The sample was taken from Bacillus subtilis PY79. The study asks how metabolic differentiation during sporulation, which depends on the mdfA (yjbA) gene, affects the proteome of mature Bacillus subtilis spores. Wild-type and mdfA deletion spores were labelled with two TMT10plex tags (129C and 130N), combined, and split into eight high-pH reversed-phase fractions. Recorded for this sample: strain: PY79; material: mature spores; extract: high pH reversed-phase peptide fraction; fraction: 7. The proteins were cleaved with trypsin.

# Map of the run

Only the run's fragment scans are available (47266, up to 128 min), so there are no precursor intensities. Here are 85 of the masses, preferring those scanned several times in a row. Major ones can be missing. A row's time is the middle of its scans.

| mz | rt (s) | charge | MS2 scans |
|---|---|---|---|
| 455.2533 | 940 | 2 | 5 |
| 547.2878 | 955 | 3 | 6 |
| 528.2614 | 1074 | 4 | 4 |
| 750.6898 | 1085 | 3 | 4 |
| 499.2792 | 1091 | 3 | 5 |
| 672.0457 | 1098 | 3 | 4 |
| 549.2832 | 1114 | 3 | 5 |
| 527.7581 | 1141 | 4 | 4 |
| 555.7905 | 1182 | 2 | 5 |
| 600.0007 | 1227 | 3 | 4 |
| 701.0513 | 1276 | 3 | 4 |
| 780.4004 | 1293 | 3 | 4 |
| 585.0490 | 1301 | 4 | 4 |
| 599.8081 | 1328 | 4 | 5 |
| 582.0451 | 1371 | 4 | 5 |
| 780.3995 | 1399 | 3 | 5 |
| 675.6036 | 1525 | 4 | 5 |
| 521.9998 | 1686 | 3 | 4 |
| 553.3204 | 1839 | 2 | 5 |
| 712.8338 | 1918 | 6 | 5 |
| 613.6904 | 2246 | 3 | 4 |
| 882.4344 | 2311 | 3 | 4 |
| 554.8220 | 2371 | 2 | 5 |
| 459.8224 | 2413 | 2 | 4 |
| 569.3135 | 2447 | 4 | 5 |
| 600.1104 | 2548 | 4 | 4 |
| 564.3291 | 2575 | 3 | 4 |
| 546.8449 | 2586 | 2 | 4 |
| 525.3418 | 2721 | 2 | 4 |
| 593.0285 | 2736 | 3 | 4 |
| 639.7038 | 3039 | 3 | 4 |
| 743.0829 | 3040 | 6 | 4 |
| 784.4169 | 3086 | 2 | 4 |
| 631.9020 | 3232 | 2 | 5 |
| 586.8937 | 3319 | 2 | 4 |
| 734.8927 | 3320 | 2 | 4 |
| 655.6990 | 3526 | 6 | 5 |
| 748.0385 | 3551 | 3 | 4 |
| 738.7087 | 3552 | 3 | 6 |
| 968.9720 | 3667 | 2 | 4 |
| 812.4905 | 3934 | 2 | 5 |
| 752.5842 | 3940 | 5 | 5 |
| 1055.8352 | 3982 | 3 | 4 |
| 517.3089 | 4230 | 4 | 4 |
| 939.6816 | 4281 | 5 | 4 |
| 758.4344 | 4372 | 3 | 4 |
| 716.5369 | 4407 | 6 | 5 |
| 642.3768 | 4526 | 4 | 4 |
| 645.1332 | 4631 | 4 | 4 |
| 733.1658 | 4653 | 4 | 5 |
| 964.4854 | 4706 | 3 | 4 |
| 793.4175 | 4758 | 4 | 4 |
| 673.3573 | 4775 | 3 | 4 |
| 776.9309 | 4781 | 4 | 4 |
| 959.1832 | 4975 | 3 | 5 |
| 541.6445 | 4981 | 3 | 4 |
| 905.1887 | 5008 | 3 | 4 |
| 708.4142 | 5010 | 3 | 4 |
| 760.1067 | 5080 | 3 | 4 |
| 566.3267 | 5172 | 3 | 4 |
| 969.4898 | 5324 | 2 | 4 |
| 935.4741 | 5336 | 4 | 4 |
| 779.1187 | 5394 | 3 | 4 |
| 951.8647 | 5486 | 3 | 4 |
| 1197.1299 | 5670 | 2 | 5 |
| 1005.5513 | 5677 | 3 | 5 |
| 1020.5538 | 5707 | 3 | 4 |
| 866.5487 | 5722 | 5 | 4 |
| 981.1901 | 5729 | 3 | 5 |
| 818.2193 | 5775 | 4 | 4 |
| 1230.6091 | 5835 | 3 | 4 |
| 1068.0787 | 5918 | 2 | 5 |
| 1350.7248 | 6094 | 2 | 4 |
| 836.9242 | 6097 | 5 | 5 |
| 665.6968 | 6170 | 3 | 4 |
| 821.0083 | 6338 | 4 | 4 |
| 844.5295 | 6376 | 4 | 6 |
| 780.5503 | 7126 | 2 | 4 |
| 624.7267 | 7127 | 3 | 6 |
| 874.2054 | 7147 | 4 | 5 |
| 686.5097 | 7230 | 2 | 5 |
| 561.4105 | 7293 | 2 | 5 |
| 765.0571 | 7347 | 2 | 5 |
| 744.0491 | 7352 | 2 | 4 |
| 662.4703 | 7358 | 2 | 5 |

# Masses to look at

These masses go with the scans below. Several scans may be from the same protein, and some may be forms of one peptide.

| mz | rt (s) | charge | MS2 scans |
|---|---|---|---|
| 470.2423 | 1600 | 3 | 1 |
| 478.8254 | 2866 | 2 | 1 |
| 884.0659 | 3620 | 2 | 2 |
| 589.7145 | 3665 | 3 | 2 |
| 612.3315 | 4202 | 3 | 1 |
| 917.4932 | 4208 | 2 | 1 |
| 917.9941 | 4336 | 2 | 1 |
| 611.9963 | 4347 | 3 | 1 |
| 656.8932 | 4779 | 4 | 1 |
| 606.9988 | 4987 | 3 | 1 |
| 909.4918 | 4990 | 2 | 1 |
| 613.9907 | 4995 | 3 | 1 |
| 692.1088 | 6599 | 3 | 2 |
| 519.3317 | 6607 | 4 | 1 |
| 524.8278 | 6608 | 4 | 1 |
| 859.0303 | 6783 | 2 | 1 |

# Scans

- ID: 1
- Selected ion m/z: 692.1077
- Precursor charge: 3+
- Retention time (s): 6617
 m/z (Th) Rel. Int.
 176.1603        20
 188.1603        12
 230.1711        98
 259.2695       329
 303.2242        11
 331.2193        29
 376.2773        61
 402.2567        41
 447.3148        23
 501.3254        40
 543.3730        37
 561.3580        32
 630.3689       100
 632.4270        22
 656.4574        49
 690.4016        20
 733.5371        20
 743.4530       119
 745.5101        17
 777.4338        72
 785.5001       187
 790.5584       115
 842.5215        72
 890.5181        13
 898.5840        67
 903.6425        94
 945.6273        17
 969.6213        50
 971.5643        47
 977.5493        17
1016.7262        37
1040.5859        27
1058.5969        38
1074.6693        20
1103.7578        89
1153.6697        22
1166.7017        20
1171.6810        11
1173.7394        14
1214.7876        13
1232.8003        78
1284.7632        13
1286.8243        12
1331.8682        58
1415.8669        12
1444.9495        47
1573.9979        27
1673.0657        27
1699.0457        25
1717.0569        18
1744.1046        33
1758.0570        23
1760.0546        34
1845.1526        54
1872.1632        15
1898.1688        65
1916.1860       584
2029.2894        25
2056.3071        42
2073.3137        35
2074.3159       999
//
Candidate: [TMT6plex]-TAVELVESLLGK[TMT6plex]K[TMT6plex]
Reliability: 99%
From: Arginase (rocF, P39138)
Labelled peaks: 230.1711 whole tag, 303.2242 a1, 331.2193 b1, 376.2773 y1, 402.2567 b2, 501.3254 b3, 543.3730 y6-H2O^2, 630.3689 b4, 733.5371 y2, 743.4530 b5, 790.5584 y3, 842.5215 b6, 903.6425 y4, 971.5643 b7, 1016.7262 y5, 1040.5859 b8-H2O, 1058.5969 b8, 1103.7578 y6, 1153.6697 b9-H2O, 1171.6810 b9, 1214.7876 y7-H2O, 1232.8003 y7, 1284.7632 b10, 1331.8682 y8, 1444.9495 y9, 1573.9979 y10, 1673.0657 y11, 1699.0457 b12, 1744.1046 y12, 2074.3159 precursor
Another precursor seems to contribute: [TMT6plex]-LSLIELAQSISENAK[TMT6plex] (3+), giving 447.3148 y2, 561.3580 y3, 656.4574 b4, 690.4016 y4, 777.4338 y5, 785.5001 b5, 890.5181 y6, 898.5840 b6, 969.6213 b7, 977.5493 y7

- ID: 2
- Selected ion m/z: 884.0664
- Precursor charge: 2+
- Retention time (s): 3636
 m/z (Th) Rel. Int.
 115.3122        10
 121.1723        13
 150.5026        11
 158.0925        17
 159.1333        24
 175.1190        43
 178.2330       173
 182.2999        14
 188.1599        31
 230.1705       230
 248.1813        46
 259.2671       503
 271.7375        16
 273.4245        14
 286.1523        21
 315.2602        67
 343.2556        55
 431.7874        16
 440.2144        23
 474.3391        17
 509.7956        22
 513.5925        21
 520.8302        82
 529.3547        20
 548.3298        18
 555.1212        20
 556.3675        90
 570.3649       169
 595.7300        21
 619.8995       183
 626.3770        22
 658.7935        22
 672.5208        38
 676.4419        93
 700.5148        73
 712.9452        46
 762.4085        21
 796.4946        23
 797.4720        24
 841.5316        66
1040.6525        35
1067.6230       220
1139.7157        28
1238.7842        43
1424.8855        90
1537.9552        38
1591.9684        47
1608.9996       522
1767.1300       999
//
Candidate: [TMT6plex]-IK[TMT6plex]PENVVIIGAR
Reliability: 99%
From: Arginase (rocF, P39138)
Labelled peaks: 158.0925 y1-NH3, 175.1190 y1, 230.1705 whole tag, 286.1523 y3-NH3, 315.2602 a1, 343.2556 b1, 440.2144 int PENV, 570.3649 b6^2, 619.8995 b7^2, 672.5208 a2, 676.4419 b8^2, 700.5148 b2, 712.9452 y11^2, 841.5316 y8, 1040.6525 b5, 1067.6230 y10, 1139.7157 b6, 1238.7842 b7, 1424.8855 y11, 1767.1300 precursor

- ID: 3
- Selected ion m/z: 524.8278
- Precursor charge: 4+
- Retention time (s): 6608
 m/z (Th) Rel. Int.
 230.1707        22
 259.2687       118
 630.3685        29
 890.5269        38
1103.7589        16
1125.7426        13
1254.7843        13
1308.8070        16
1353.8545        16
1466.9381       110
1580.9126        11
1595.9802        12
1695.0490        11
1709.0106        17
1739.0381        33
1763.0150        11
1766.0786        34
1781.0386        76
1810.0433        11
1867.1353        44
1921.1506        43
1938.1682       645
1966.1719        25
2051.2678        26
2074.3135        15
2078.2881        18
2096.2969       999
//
Candidate: [TMT6plex]-TAVELVESLLGK[TMT6plex]K[TMT6plex] with a sodium ion in place of a proton (+21.982 Da) (unlocalised)
Reliability: 40%
From: Arginase (rocF, P39138), if the peptide is right
Labelled peaks: 230.1707 whole tag, 630.3685 b4, 1103.7589 y6, 1254.7843 y7, 1353.8545 y8, 1466.9381 y9, 1595.9802 y10, 1695.0490 y11, 1766.0786 y12, 2096.2969 precursor

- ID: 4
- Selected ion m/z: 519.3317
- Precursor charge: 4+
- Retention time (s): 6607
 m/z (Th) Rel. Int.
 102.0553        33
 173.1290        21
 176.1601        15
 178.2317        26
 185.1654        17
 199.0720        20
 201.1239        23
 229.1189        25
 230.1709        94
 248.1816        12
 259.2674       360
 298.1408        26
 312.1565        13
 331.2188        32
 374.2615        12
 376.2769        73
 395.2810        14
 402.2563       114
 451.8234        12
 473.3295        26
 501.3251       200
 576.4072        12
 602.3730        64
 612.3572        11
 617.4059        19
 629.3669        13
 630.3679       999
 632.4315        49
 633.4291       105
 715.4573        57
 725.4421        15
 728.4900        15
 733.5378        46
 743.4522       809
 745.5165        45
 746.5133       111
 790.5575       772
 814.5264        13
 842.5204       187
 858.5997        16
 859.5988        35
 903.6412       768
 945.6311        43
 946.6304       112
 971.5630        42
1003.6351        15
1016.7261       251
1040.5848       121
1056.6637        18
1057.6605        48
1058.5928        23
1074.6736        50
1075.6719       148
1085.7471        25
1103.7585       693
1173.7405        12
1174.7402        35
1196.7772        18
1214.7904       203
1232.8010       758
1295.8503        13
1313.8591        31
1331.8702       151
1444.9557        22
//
Same neutral mass as scan 1, in a different charge state and at about the same time. Recurring here: scan 1's y2, y3, y4, y5, y6, y7, y8 and y9.
Candidate: [TMT6plex]-TAVELVESLLGK[TMT6plex]K[TMT6plex]
Reliability: 99%
From: Arginase (rocF, P39138)
Labelled peaks: 102.0553 E immonium, 173.1290 int SL-CO, 201.1239 int SL, 229.1189 int VE, 230.1709 whole tag, 331.2188 b1, 374.2615 a2, 376.2769 y1, 402.2563 b2, 473.3295 a3, 501.3251 b3, 602.3730 a4, 612.3572 b4-H2O, 630.3679 b4, 715.4573 a5, 725.4421 b5-H2O, 733.5378 y2, 743.4522 b5, 790.5575 y3, 814.5264 a6, 842.5204 b6, 903.6412 y4, 971.5630 b7, 1016.7261 y5, 1040.5848 b8-H2O, 1058.5928 b8, 1085.7471 y6-H2O, 1103.7585 y6, 1214.7904 y7-H2O, 1232.8010 y7, 1313.8591 y8-H2O, 1331.8702 y8, 1444.9557 y9

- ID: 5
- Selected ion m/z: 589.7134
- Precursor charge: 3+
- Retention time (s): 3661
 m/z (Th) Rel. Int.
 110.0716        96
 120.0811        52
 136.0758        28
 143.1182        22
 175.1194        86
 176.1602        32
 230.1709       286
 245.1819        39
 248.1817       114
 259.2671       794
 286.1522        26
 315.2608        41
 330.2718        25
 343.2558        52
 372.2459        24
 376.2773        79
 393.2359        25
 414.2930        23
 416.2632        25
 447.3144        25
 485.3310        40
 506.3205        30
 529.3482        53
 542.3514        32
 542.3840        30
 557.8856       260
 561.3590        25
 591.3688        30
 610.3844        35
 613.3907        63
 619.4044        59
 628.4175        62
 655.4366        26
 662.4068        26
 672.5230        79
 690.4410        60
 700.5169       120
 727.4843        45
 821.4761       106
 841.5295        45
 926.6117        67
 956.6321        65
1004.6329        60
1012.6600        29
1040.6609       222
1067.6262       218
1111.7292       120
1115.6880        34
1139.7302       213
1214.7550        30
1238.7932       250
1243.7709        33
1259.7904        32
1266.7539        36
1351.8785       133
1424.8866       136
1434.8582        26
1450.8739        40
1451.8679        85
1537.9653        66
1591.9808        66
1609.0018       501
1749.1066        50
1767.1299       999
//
The same neutral mass as scan 2, at another charge and at about the same time. Shared peaks include that scan's b2, b5, b6, b7, y1, y8, y10 and y11.
Candidate: [TMT6plex]-IK[TMT6plex]PENVVIIGAR
Reliability: 99%
From: Arginase (rocF, P39138)
Labelled peaks: 175.1194 y1, 230.1709 whole tag, 286.1522 y3-NH3, 315.2608 a1, 343.2558 b1, 416.2632 y4, 529.3482 y5, 561.3590 b6-H2O^2, 628.4175 y6, 672.5230 a2, 700.5169 b2, 727.4843 y7, 841.5295 y8, 926.6117 b4, 1012.6600 a5, 1040.6609 b5, 1067.6262 y10, 1111.7292 a6, 1139.7302 b6, 1238.7932 b7, 1351.8785 b8, 1424.8866 y11, 1767.1299 precursor

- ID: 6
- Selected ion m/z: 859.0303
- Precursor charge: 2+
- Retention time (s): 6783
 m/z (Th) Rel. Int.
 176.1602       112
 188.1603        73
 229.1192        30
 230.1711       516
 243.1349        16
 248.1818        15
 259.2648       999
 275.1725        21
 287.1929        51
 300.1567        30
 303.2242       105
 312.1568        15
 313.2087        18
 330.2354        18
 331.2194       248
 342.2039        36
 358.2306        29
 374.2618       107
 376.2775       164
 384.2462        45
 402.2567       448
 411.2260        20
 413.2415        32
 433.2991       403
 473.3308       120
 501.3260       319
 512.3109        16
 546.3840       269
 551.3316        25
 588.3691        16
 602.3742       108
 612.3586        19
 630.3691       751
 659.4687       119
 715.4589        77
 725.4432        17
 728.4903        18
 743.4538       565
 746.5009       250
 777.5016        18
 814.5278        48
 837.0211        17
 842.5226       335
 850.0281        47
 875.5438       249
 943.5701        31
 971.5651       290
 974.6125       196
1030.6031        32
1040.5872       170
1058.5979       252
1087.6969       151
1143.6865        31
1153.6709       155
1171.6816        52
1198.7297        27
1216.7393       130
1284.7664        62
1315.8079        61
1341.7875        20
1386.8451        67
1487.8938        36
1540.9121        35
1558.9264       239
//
Relative to scan 4, this peptide measures about 357.25 Da lighter. Shared peaks include that scan's b2, b3, b4, b5, b6, b7, b8 and y1. Moved by the same mass: scan 4's y3 to 433.2991 (y2 here), y4 to 546.3840 (y3 here), y5 to 659.4687 (y4 here), y6 to 746.5009 (y5 here), y7 to 875.5438 (y6 here).
Candidate: [TMT6plex]-TAVELVESLLGK[TMT6plex]
Reliability: 99%
From: Arginase (rocF, P39138)
Labelled peaks: 229.1192 int VE, 230.1711 whole tag, 243.1349 int EL, 300.1567 int AVE, 303.2242 a1, 331.2194 b1, 342.2039 int VEL, 374.2618 a2, 376.2775 y1, 384.2462 b2-H2O, 402.2567 b2, 413.2415 int AVEL, 433.2991 y2, 473.3308 a3, 501.3260 b3, 546.3840 y3, 602.3742 a4, 612.3586 b4-H2O, 630.3691 b4, 659.4687 y4, 715.4589 a5, 725.4432 b5-H2O, 728.4903 y5-H2O, 743.4538 b5, 746.5009 y5, 814.5278 a6, 842.5226 b6, 850.0281 precursor-H2O^2, 875.5438 y6, 943.5701 a7, 971.5651 b7, 974.6125 y7, 1030.6031 a8, 1040.5872 b8-H2O, 1058.5979 b8, 1087.6969 y8, 1143.6865 a9, 1153.6709 b9-H2O, 1171.6816 b9, 1198.7297 y9-H2O, 1216.7393 y9, 1284.7664 b10, 1315.8079 y10, 1341.7875 b11, 1386.8451 y11

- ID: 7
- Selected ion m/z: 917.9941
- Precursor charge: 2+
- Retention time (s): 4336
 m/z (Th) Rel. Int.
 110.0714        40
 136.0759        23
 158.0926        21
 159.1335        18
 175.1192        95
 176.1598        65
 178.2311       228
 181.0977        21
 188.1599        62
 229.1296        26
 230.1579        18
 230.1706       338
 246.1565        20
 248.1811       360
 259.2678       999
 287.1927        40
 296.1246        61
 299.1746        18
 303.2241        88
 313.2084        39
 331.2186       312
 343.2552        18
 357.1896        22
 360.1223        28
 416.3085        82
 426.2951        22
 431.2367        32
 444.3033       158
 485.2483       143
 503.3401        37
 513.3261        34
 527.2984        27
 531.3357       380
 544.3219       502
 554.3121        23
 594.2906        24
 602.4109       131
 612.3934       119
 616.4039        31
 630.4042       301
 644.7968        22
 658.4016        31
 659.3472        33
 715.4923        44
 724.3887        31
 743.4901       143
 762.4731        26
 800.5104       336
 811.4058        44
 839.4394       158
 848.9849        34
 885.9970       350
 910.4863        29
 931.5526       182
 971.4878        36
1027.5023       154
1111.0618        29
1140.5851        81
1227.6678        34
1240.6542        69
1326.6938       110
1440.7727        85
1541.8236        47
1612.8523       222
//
Candidate: [TMT6plex]-TISVIGMPM[Oxidation]DLGQAR picked at isotope +1
Reliability: 95%
From: Arginase (rocF, P39138)
Labelled peaks: 158.0926 y1-NH3, 175.1192 y1, 229.1296 y2-NH3, 230.1706 whole tag, 246.1565 y2, 299.1746 int LGQ, 303.2241 a1, 331.2186 b1, 357.1896 y3-NH3, 360.1223 int PM[Oxidation]D, 416.3085 a2, 426.2951 b2-H2O, 431.2367 y4, 444.3033 b2, 503.3401 a3, 513.3261 b3-H2O, 527.2984 y5-NH3, 531.3357 b3, 544.3219 y5, 602.4109 a4, 612.3934 b4-H2O, 630.4042 b4, 659.3472 y6, 715.4923 a5, 743.4901 b5, 800.5104 b6, 839.4394 y8-CH4SO, 931.5526 b7, 1027.5023 y10-CH4SO, 1140.5851 y11-CH4SO, 1326.6938 y13-CH4SO

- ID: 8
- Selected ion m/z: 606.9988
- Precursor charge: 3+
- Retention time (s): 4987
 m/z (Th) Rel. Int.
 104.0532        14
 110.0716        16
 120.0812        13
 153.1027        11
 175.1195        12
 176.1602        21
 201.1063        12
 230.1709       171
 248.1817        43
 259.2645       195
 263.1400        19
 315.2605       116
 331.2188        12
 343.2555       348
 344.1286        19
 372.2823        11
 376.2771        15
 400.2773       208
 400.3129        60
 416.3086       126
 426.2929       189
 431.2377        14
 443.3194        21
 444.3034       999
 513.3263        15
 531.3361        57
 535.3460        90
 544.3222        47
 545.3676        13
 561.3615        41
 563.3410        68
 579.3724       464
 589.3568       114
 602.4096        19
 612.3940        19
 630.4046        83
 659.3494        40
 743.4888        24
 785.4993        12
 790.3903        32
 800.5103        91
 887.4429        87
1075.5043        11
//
Candidate: [TMT6plex]-TISVIGMPMDLGQAR picked at isotope +1
Reliability: 99%
From: Arginase (rocF, P39138)
Labelled peaks: 104.0532 M immonium, 175.1195 y1, 230.1709 whole tag, 331.2188 b1, 344.1286 int PMD, 416.3086 a2, 426.2929 b2-H2O, 431.2377 y4, 444.3034 b2, 513.3263 b3-H2O, 531.3361 b3, 544.3222 y5, 602.4096 a4, 612.3940 b4-H2O, 630.4046 b4, 659.3494 y6, 743.4888 b5, 790.3903 y7, 800.5103 b6, 887.4429 y8, 1075.5043 y10

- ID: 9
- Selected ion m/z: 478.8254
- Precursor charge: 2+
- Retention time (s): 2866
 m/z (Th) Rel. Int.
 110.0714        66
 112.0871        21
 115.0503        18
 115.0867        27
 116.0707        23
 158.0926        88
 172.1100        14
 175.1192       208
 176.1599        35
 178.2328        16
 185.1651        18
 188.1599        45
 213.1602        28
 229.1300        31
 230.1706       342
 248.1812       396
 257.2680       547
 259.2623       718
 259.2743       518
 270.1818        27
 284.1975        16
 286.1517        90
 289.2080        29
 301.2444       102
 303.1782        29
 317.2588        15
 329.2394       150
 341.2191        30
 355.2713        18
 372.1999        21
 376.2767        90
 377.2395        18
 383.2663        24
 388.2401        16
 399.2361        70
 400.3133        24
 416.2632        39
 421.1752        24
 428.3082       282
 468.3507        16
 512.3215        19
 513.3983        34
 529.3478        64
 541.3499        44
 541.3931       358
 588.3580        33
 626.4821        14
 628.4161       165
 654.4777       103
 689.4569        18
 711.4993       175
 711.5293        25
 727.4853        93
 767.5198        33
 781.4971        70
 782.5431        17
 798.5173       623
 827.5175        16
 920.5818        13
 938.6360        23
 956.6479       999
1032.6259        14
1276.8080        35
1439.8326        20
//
Against scan 2, the neutral mass is about 810.48 Da lighter. Recurring here: scan 2's y1. Moved by the same mass: scan 2's b6 to 329.2394 (b1 here), b7 to 428.3082 (b2 here).
Candidate: [TMT6plex]-VVIIGAR
Reliability: 99%
From: Arginase (rocF, P39138)
Labelled peaks: 112.0871 R-NH3 immonium, 158.0926 y1-NH3, 175.1192 y1, 229.1300 y2-NH3, 230.1706 whole tag, 284.1975 int IIG, 286.1517 y3-NH3, 301.2444 a1, 303.1782 y3, 329.2394 b1, 383.2663 int VIIG, 399.2361 y4-NH3, 400.3133 a2, 416.2632 y4, 428.3082 b2, 512.3215 y5-NH3, 513.3983 a3, 529.3478 y5, 541.3931 b3, 626.4821 a4, 628.4161 y6, 654.4777 b4, 711.4993 b5, 782.5431 b6, 956.6479 precursor

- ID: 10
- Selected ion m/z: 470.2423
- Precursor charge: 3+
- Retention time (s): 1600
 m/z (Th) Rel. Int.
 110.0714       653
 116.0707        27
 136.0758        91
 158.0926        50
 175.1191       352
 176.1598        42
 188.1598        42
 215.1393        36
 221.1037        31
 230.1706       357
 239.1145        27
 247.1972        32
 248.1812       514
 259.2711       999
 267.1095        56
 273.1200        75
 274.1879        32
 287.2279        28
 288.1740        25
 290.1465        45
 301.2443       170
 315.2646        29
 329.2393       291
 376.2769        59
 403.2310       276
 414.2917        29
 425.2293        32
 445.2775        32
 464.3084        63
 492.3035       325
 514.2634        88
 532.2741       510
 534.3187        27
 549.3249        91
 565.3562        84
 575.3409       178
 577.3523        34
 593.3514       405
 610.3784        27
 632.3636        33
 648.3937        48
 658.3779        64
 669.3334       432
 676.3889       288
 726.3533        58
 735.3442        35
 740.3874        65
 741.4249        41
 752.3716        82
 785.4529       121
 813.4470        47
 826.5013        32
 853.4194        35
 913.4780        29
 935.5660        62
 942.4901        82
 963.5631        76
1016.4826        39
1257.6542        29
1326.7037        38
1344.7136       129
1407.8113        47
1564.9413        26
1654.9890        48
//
Candidate: [TMT6plex]-VYTM[Oxidation]HEIDR
Reliability: 99%
From: Arginase (rocF, P39138)
Labelled peaks: 110.0714 H immonium, 136.0758 Y immonium, 158.0926 y1-NH3, 175.1191 y1, 230.1706 whole tag, 239.1145 int HE-CO, 267.1095 int HE, 273.1200 y2-NH3, 290.1465 y2, 301.2443 a1, 329.2393 b1, 403.2310 y3, 464.3084 a2, 492.3035 b2, 514.2634 y4-H2O, 532.2741 y4, 565.3562 a3, 575.3409 b3-H2O, 593.3514 b3, 669.3334 y5, 676.3889 b4-CH4SO, 740.3874 b4, 752.3716 y6-CH4SO, 813.4470 b5-CH4SO, 853.4194 y7-CH4SO, 942.4901 b6-CH4SO, 1016.4826 y8-CH4SO

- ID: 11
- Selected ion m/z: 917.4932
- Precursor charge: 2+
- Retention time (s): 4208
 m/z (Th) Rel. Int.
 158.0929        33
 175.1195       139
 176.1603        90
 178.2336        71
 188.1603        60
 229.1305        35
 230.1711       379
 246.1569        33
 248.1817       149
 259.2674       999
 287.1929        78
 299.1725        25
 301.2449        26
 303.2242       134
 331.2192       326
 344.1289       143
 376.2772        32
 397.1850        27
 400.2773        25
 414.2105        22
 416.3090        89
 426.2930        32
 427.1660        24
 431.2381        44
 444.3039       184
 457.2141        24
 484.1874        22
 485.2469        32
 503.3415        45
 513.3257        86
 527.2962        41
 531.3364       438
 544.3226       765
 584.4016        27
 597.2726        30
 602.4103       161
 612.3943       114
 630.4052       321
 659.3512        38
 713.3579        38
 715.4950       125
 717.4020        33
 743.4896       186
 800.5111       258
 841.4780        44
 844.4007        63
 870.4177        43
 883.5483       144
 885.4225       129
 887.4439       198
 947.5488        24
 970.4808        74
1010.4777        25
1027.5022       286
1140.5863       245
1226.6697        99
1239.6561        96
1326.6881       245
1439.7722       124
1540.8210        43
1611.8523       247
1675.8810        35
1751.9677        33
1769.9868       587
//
Candidate: [TMT6plex]-TISVIGM[Oxidation]PMDLGQAR
Reliability: 99%
From: Arginase (rocF, P39138)
Labelled peaks: 158.0929 y1-NH3, 175.1195 y1, 229.1305 y2-NH3, 230.1711 whole tag, 246.1569 y2, 299.1725 int LGQ, 303.2242 a1, 331.2192 b1, 344.1289 int PMD, 414.2105 y4-NH3, 416.3090 a2, 426.2930 b2-H2O, 431.2381 y4, 444.3039 b2, 457.2141 int PMDL, 503.3415 a3, 513.3257 b3-H2O, 527.2962 y5-NH3, 531.3364 b3, 544.3226 y5, 602.4103 a4, 612.3943 b4-H2O, 630.4052 b4, 659.3512 y6, 715.4950 a5, 743.4896 b5, 800.5111 b6, 870.4177 y8-NH3, 883.5483 b7-CH4SO, 887.4439 y8, 947.5488 b7, 970.4808 y9-CH4SO, 1027.5022 y10-CH4SO, 1140.5863 y11-CH4SO, 1226.6697 b10-CH4SO, 1239.6561 y12-CH4SO, 1326.6881 y13-CH4SO, 1439.7722 y14-CH4SO

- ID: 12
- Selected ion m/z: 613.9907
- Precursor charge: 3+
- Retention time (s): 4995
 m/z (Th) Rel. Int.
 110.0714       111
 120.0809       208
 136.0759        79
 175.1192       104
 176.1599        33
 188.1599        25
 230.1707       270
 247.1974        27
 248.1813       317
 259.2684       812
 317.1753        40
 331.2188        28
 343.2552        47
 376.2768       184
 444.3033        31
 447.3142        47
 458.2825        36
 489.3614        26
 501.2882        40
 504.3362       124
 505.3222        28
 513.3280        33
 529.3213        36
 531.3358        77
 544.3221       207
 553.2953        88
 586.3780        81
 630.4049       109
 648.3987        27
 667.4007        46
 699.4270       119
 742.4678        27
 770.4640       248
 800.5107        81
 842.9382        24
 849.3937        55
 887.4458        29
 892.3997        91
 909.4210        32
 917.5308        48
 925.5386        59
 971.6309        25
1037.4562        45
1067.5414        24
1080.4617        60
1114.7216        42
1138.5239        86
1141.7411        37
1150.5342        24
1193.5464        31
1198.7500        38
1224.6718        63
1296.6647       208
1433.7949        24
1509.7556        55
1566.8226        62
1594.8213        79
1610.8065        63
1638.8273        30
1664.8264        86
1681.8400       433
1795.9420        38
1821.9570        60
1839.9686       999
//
Against scan 11, this peptide measures about 5.98 Da heavier. Recurring here: that scan's b1, b2, b3, b4, b6, y1 and y5.
Candidate: [TMT6plex]-TISVIGMPMDLGQAR with a sodium ion in place of a proton (+21.982 Da); the site is not settled
Reliability: 90%
From: Arginase (rocF, P39138)
Labelled peaks: 175.1192 y1, 230.1707 whole tag, 331.2188 b1, 444.3033 b2, 513.3280 b3-H2O, 531.3358 b3, 544.3221 y5, 630.4049 b4, 800.5107 b6, 892.3997 y8-NH3, 909.4210 y8, 1080.4617 y10-NH3, 1193.5464 y11-NH3, 1296.6647 b10, 1509.7556 y14, 1566.8226 a13, 1594.8213 b13, 1839.9686 precursor

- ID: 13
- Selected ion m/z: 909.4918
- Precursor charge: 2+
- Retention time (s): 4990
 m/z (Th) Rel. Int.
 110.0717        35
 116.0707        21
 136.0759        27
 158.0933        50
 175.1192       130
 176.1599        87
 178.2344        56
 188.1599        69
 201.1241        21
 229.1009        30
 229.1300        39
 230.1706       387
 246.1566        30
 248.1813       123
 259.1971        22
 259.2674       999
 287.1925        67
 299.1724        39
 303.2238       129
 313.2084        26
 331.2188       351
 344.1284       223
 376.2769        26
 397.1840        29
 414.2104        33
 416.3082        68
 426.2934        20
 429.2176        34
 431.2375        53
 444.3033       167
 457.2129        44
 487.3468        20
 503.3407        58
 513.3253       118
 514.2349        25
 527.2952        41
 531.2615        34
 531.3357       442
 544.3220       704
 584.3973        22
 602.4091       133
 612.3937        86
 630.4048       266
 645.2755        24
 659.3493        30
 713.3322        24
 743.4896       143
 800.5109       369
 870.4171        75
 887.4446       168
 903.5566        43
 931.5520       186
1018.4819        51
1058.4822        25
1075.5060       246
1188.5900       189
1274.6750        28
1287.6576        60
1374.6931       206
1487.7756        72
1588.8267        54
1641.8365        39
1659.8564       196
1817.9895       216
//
Against scan 11, this peptide measures about 16.00 Da lighter. The peaks in common include scan 11's b5, b6, y1, y2, y4, y5, y6 and y8. Moved by the same mass: scan 11's b7 to 931.5520.
Candidate: [TMT6plex]-TISVIGMPMDLGQAR
Reliability: 99%
From: Arginase (rocF, P39138)
Labelled peaks: 158.0933 y1-NH3, 175.1192 y1, 201.1241 int IS, 229.1009 int MP, 229.1300 y2-NH3, 230.1706 whole tag, 246.1566 y2, 299.1724 int LGQ, 303.2238 a1, 331.2188 b1, 344.1284 int PMD, 414.2104 y4-NH3, 416.3082 a2, 426.2934 b2-H2O, 431.2375 y4, 444.3033 b2, 457.2129 int PMDL, 503.3407 a3, 513.3253 b3-H2O, 514.2349 int PMDLG, 527.2952 y5-NH3, 531.3357 b3, 544.3220 y5, 602.4091 a4, 612.3937 b4-H2O, 630.4048 b4, 659.3493 y6, 743.4896 b5, 800.5109 b6, 870.4171 y8-NH3, 887.4446 y8, 903.5566 a7, 931.5520 b7, 1018.4819 y9, 1058.4822 y10-NH3, 1075.5060 y10, 1188.5900 y11, 1274.6750 b10, 1287.6576 y12, 1374.6931 y13, 1487.7756 y14, 1817.9895 precursor

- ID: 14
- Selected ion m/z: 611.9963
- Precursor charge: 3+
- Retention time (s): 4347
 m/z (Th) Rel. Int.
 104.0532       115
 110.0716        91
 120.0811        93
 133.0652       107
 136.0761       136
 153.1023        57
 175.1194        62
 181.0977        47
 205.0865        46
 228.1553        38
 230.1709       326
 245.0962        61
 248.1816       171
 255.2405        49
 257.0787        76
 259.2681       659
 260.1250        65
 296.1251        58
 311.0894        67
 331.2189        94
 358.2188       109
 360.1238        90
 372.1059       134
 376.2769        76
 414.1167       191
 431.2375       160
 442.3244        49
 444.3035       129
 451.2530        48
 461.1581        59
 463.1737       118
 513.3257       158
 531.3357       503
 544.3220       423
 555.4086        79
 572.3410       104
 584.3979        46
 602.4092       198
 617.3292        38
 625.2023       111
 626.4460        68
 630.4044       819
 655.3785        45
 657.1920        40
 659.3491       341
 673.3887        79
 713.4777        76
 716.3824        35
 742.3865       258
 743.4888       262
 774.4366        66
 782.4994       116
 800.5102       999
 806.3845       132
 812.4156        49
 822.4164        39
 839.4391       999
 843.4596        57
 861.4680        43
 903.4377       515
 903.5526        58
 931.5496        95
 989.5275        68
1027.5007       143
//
The same neutral mass as scan 11, in a different charge state, but 2 min later. A modification may sit on another residue here, which would move the fragments between the two sites. Shared peaks include that scan's b3, b4, b5, b6, y1, y4, y5 and y6.
Candidate: [TMT6plex]-TISVIGMPM[Oxidation]DLGQAR
Reliability: 99%
From: Arginase (rocF, P39138)
Labelled peaks: 104.0532 M immonium, 175.1194 y1, 230.1709 whole tag, 245.0962 int PM[Oxidation], 331.2189 b1, 360.1238 int PM[Oxidation]D, 431.2375 y4, 444.3035 b2, 513.3257 b3-H2O, 531.3357 b3, 544.3220 y5, 602.4092 a4, 630.4044 b4, 659.3491 y6, 742.3865 y7-CH4SO, 743.4888 b5, 782.4994 b6-H2O, 800.5102 b6, 806.3845 y7, 839.4391 y8-CH4SO, 903.4377 y8, 903.5526 a7, 931.5496 b7, 1027.5007 y10-CH4SO

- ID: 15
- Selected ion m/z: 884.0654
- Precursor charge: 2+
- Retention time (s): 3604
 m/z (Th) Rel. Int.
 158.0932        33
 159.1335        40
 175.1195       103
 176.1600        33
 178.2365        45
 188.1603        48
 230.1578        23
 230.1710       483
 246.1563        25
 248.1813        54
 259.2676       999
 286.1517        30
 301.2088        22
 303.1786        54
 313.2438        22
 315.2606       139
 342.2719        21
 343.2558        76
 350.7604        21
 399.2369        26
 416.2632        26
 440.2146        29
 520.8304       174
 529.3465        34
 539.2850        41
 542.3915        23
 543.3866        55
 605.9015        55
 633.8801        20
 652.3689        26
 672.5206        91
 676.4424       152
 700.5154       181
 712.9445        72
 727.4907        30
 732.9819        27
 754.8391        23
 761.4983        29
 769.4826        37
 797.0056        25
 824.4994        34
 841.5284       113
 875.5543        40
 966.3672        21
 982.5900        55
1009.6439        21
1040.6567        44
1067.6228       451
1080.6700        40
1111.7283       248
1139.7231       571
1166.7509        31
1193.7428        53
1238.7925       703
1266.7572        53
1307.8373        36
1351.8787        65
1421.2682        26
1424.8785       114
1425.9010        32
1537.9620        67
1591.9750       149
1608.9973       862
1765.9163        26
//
Same precursor as scan 2. Shared peaks include scan 2's b6, b7, b8^2, y1, y8, y10, y11 and y11^2.
Candidate: [TMT6plex]-IK[TMT6plex]PENVVIIGAR
Reliability: 99%
From: Arginase (rocF, P39138)
Labelled peaks: 158.0932 y1-NH3, 175.1195 y1, 230.1710 whole tag, 246.1563 y2, 286.1517 y3-NH3, 303.1786 y3, 315.2606 a1, 343.2558 b1, 399.2369 y4-NH3, 416.2632 y4, 440.2146 int PENV, 529.3465 y5, 539.2850 int PENVV, 652.3689 int PENVVI, 672.5206 a2, 676.4424 b8^2, 700.5154 b2, 712.9445 y11^2, 727.4907 y7, 732.9819 b9^2, 761.4983 b10^2, 797.0056 b11^2, 824.4994 y8-NH3, 841.5284 y8, 875.5543 precursor-NH3^2, 1040.6567 b5, 1067.6228 y10, 1111.7283 a6, 1139.7231 b6, 1238.7925 b7, 1351.8787 b8, 1424.8785 y11

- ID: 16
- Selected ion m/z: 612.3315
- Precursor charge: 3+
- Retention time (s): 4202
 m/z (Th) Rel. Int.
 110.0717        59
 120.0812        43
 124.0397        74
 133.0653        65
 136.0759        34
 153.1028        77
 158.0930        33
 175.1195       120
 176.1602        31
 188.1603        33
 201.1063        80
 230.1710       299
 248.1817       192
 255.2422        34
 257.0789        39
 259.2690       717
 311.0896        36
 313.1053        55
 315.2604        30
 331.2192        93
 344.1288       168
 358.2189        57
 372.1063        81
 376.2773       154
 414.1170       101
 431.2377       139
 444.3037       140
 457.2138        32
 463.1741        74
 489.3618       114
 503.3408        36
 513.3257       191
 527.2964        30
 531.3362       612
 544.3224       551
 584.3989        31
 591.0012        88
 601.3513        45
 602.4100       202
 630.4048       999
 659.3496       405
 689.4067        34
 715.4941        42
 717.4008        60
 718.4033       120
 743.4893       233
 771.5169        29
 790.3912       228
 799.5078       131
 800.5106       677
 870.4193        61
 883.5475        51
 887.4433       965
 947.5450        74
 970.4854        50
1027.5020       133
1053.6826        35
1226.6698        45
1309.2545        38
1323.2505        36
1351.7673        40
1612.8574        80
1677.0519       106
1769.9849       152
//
Candidate: [TMT6plex]-TISVIGM[Oxidation]PMDLGQAR picked at isotope +1
Reliability: 99%
From: Arginase (rocF, P39138)
Labelled peaks: 158.0930 y1-NH3, 175.1195 y1, 230.1710 whole tag, 331.2192 b1, 344.1288 int PMD, 431.2377 y4, 444.3037 b2, 457.2138 int PMDL, 503.3408 a3, 513.3257 b3-H2O, 527.2964 y5-NH3, 531.3362 b3, 544.3224 y5, 602.4100 a4, 630.4048 b4, 659.3496 y6, 715.4941 a5, 743.4893 b5, 790.3912 y7, 800.5106 b6, 870.4193 y8-NH3, 883.5475 b7-CH4SO, 887.4433 y8, 947.5450 b7, 970.4854 y9-CH4SO, 1027.5020 y10-CH4SO, 1226.6698 b10-CH4SO

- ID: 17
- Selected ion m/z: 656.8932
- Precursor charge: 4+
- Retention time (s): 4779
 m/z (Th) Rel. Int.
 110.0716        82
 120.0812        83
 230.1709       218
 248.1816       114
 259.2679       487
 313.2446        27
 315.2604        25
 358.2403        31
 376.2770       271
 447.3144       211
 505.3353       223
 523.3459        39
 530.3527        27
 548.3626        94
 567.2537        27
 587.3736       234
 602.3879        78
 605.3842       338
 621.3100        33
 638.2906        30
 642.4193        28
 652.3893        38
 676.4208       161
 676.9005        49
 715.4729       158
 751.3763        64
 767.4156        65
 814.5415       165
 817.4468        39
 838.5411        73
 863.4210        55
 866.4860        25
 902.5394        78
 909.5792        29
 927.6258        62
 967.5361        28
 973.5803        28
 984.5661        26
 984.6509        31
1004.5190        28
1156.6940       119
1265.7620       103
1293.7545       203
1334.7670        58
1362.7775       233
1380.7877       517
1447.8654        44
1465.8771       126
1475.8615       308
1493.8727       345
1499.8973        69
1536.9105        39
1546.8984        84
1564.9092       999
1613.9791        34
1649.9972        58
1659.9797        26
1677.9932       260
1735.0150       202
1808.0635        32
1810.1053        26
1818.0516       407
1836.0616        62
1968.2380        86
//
Candidate: K[TMT6plex]FPLVLGGDHSIAIGTLAGTAK[TMT6plex]
Reliability: 99%
From: Arginase (rocF, P39138)
Labelled peaks: 110.0716 H immonium, 120.0812 F immonium, 230.1709 whole tag, 358.2403 b4^2, 376.2770 y1, 447.3144 y2, 505.3353 b2, 530.3527 y3-H2O, 548.3626 y3, 587.3736 y4-H2O, 602.3879 b3, 605.3842 y4, 652.3893 precursor-H2O^4, 676.4208 y5, 715.4729 b4, 814.5415 b5, 927.6258 b6, 984.6509 b7, 1156.6940 b9, 1265.7620 a10, 1293.7545 b10, 1362.7775 b11-H2O, 1380.7877 b11, 1465.8771 a12, 1475.8615 b12-H2O, 1493.8727 b12, 1536.9105 a13, 1546.8984 b13-H2O, 1564.9092 b13, 1649.9972 a14, 1659.9797 b14-H2O, 1677.9932 b14, 1735.0150 b15, 1808.0635 a16, 1818.0516 b16-H2O, 1836.0616 b16

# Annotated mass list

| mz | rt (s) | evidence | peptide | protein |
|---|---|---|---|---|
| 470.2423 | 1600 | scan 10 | [TMT6plex]-VYTM[Oxidation]HEIDR | rocF |
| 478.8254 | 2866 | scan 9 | [TMT6plex]-VVIIGAR | rocF |
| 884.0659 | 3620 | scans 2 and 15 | [TMT6plex]-IK[TMT6plex]PENVVIIGAR | rocF |
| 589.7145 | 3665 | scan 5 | [TMT6plex]-IK[TMT6plex]PENVVIIGAR | rocF |
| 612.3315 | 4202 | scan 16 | [TMT6plex]-TISVIGM[Oxidation]PMDLGQAR picked at isotope +1 | rocF |
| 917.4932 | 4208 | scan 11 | [TMT6plex]-TISVIGM[Oxidation]PMDLGQAR | rocF |
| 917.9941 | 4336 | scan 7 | [TMT6plex]-TISVIGMPM[Oxidation]DLGQAR picked at isotope +1 | rocF |
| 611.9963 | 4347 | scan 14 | [TMT6plex]-TISVIGMPM[Oxidation]DLGQAR | rocF |
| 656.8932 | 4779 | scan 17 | K[TMT6plex]FPLVLGGDHSIAIGTLAGTAK[TMT6plex] | rocF |
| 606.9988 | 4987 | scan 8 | [TMT6plex]-TISVIGMPMDLGQAR picked at isotope +1 | rocF |
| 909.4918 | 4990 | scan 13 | [TMT6plex]-TISVIGMPMDLGQAR | rocF |
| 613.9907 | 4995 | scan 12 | [TMT6plex]-TISVIGMPMDLGQAR and a sodium ion in place of a proton (+21.982 Da), position not fixed by the fragments | rocF |
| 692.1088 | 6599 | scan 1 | [TMT6plex]-TAVELVESLLGK[TMT6plex]K[TMT6plex] | rocF |
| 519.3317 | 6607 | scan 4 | [TMT6plex]-TAVELVESLLGK[TMT6plex]K[TMT6plex] | rocF |
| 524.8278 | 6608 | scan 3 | [TMT6plex]-TAVELVESLLGK[TMT6plex]K[TMT6plex], carrying a sodium ion in place of a proton (+21.982 Da) at an undetermined site (only a guess) | rocF, if the peptide is right |
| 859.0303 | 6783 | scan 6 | [TMT6plex]-TAVELVESLLGK[TMT6plex] | rocF |

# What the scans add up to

- Scans 1, 2, 4, 5, 6, 7, 8, 9, 10, 11, 12, 13, 14, 15, 16 and 17: 7 peptides of Arginase (rocF, P39138). These scans cover residues 4-18, 88-109, 162-173, 190-198 and 282-294 of its 296 residues. Scan 3 may belong here too.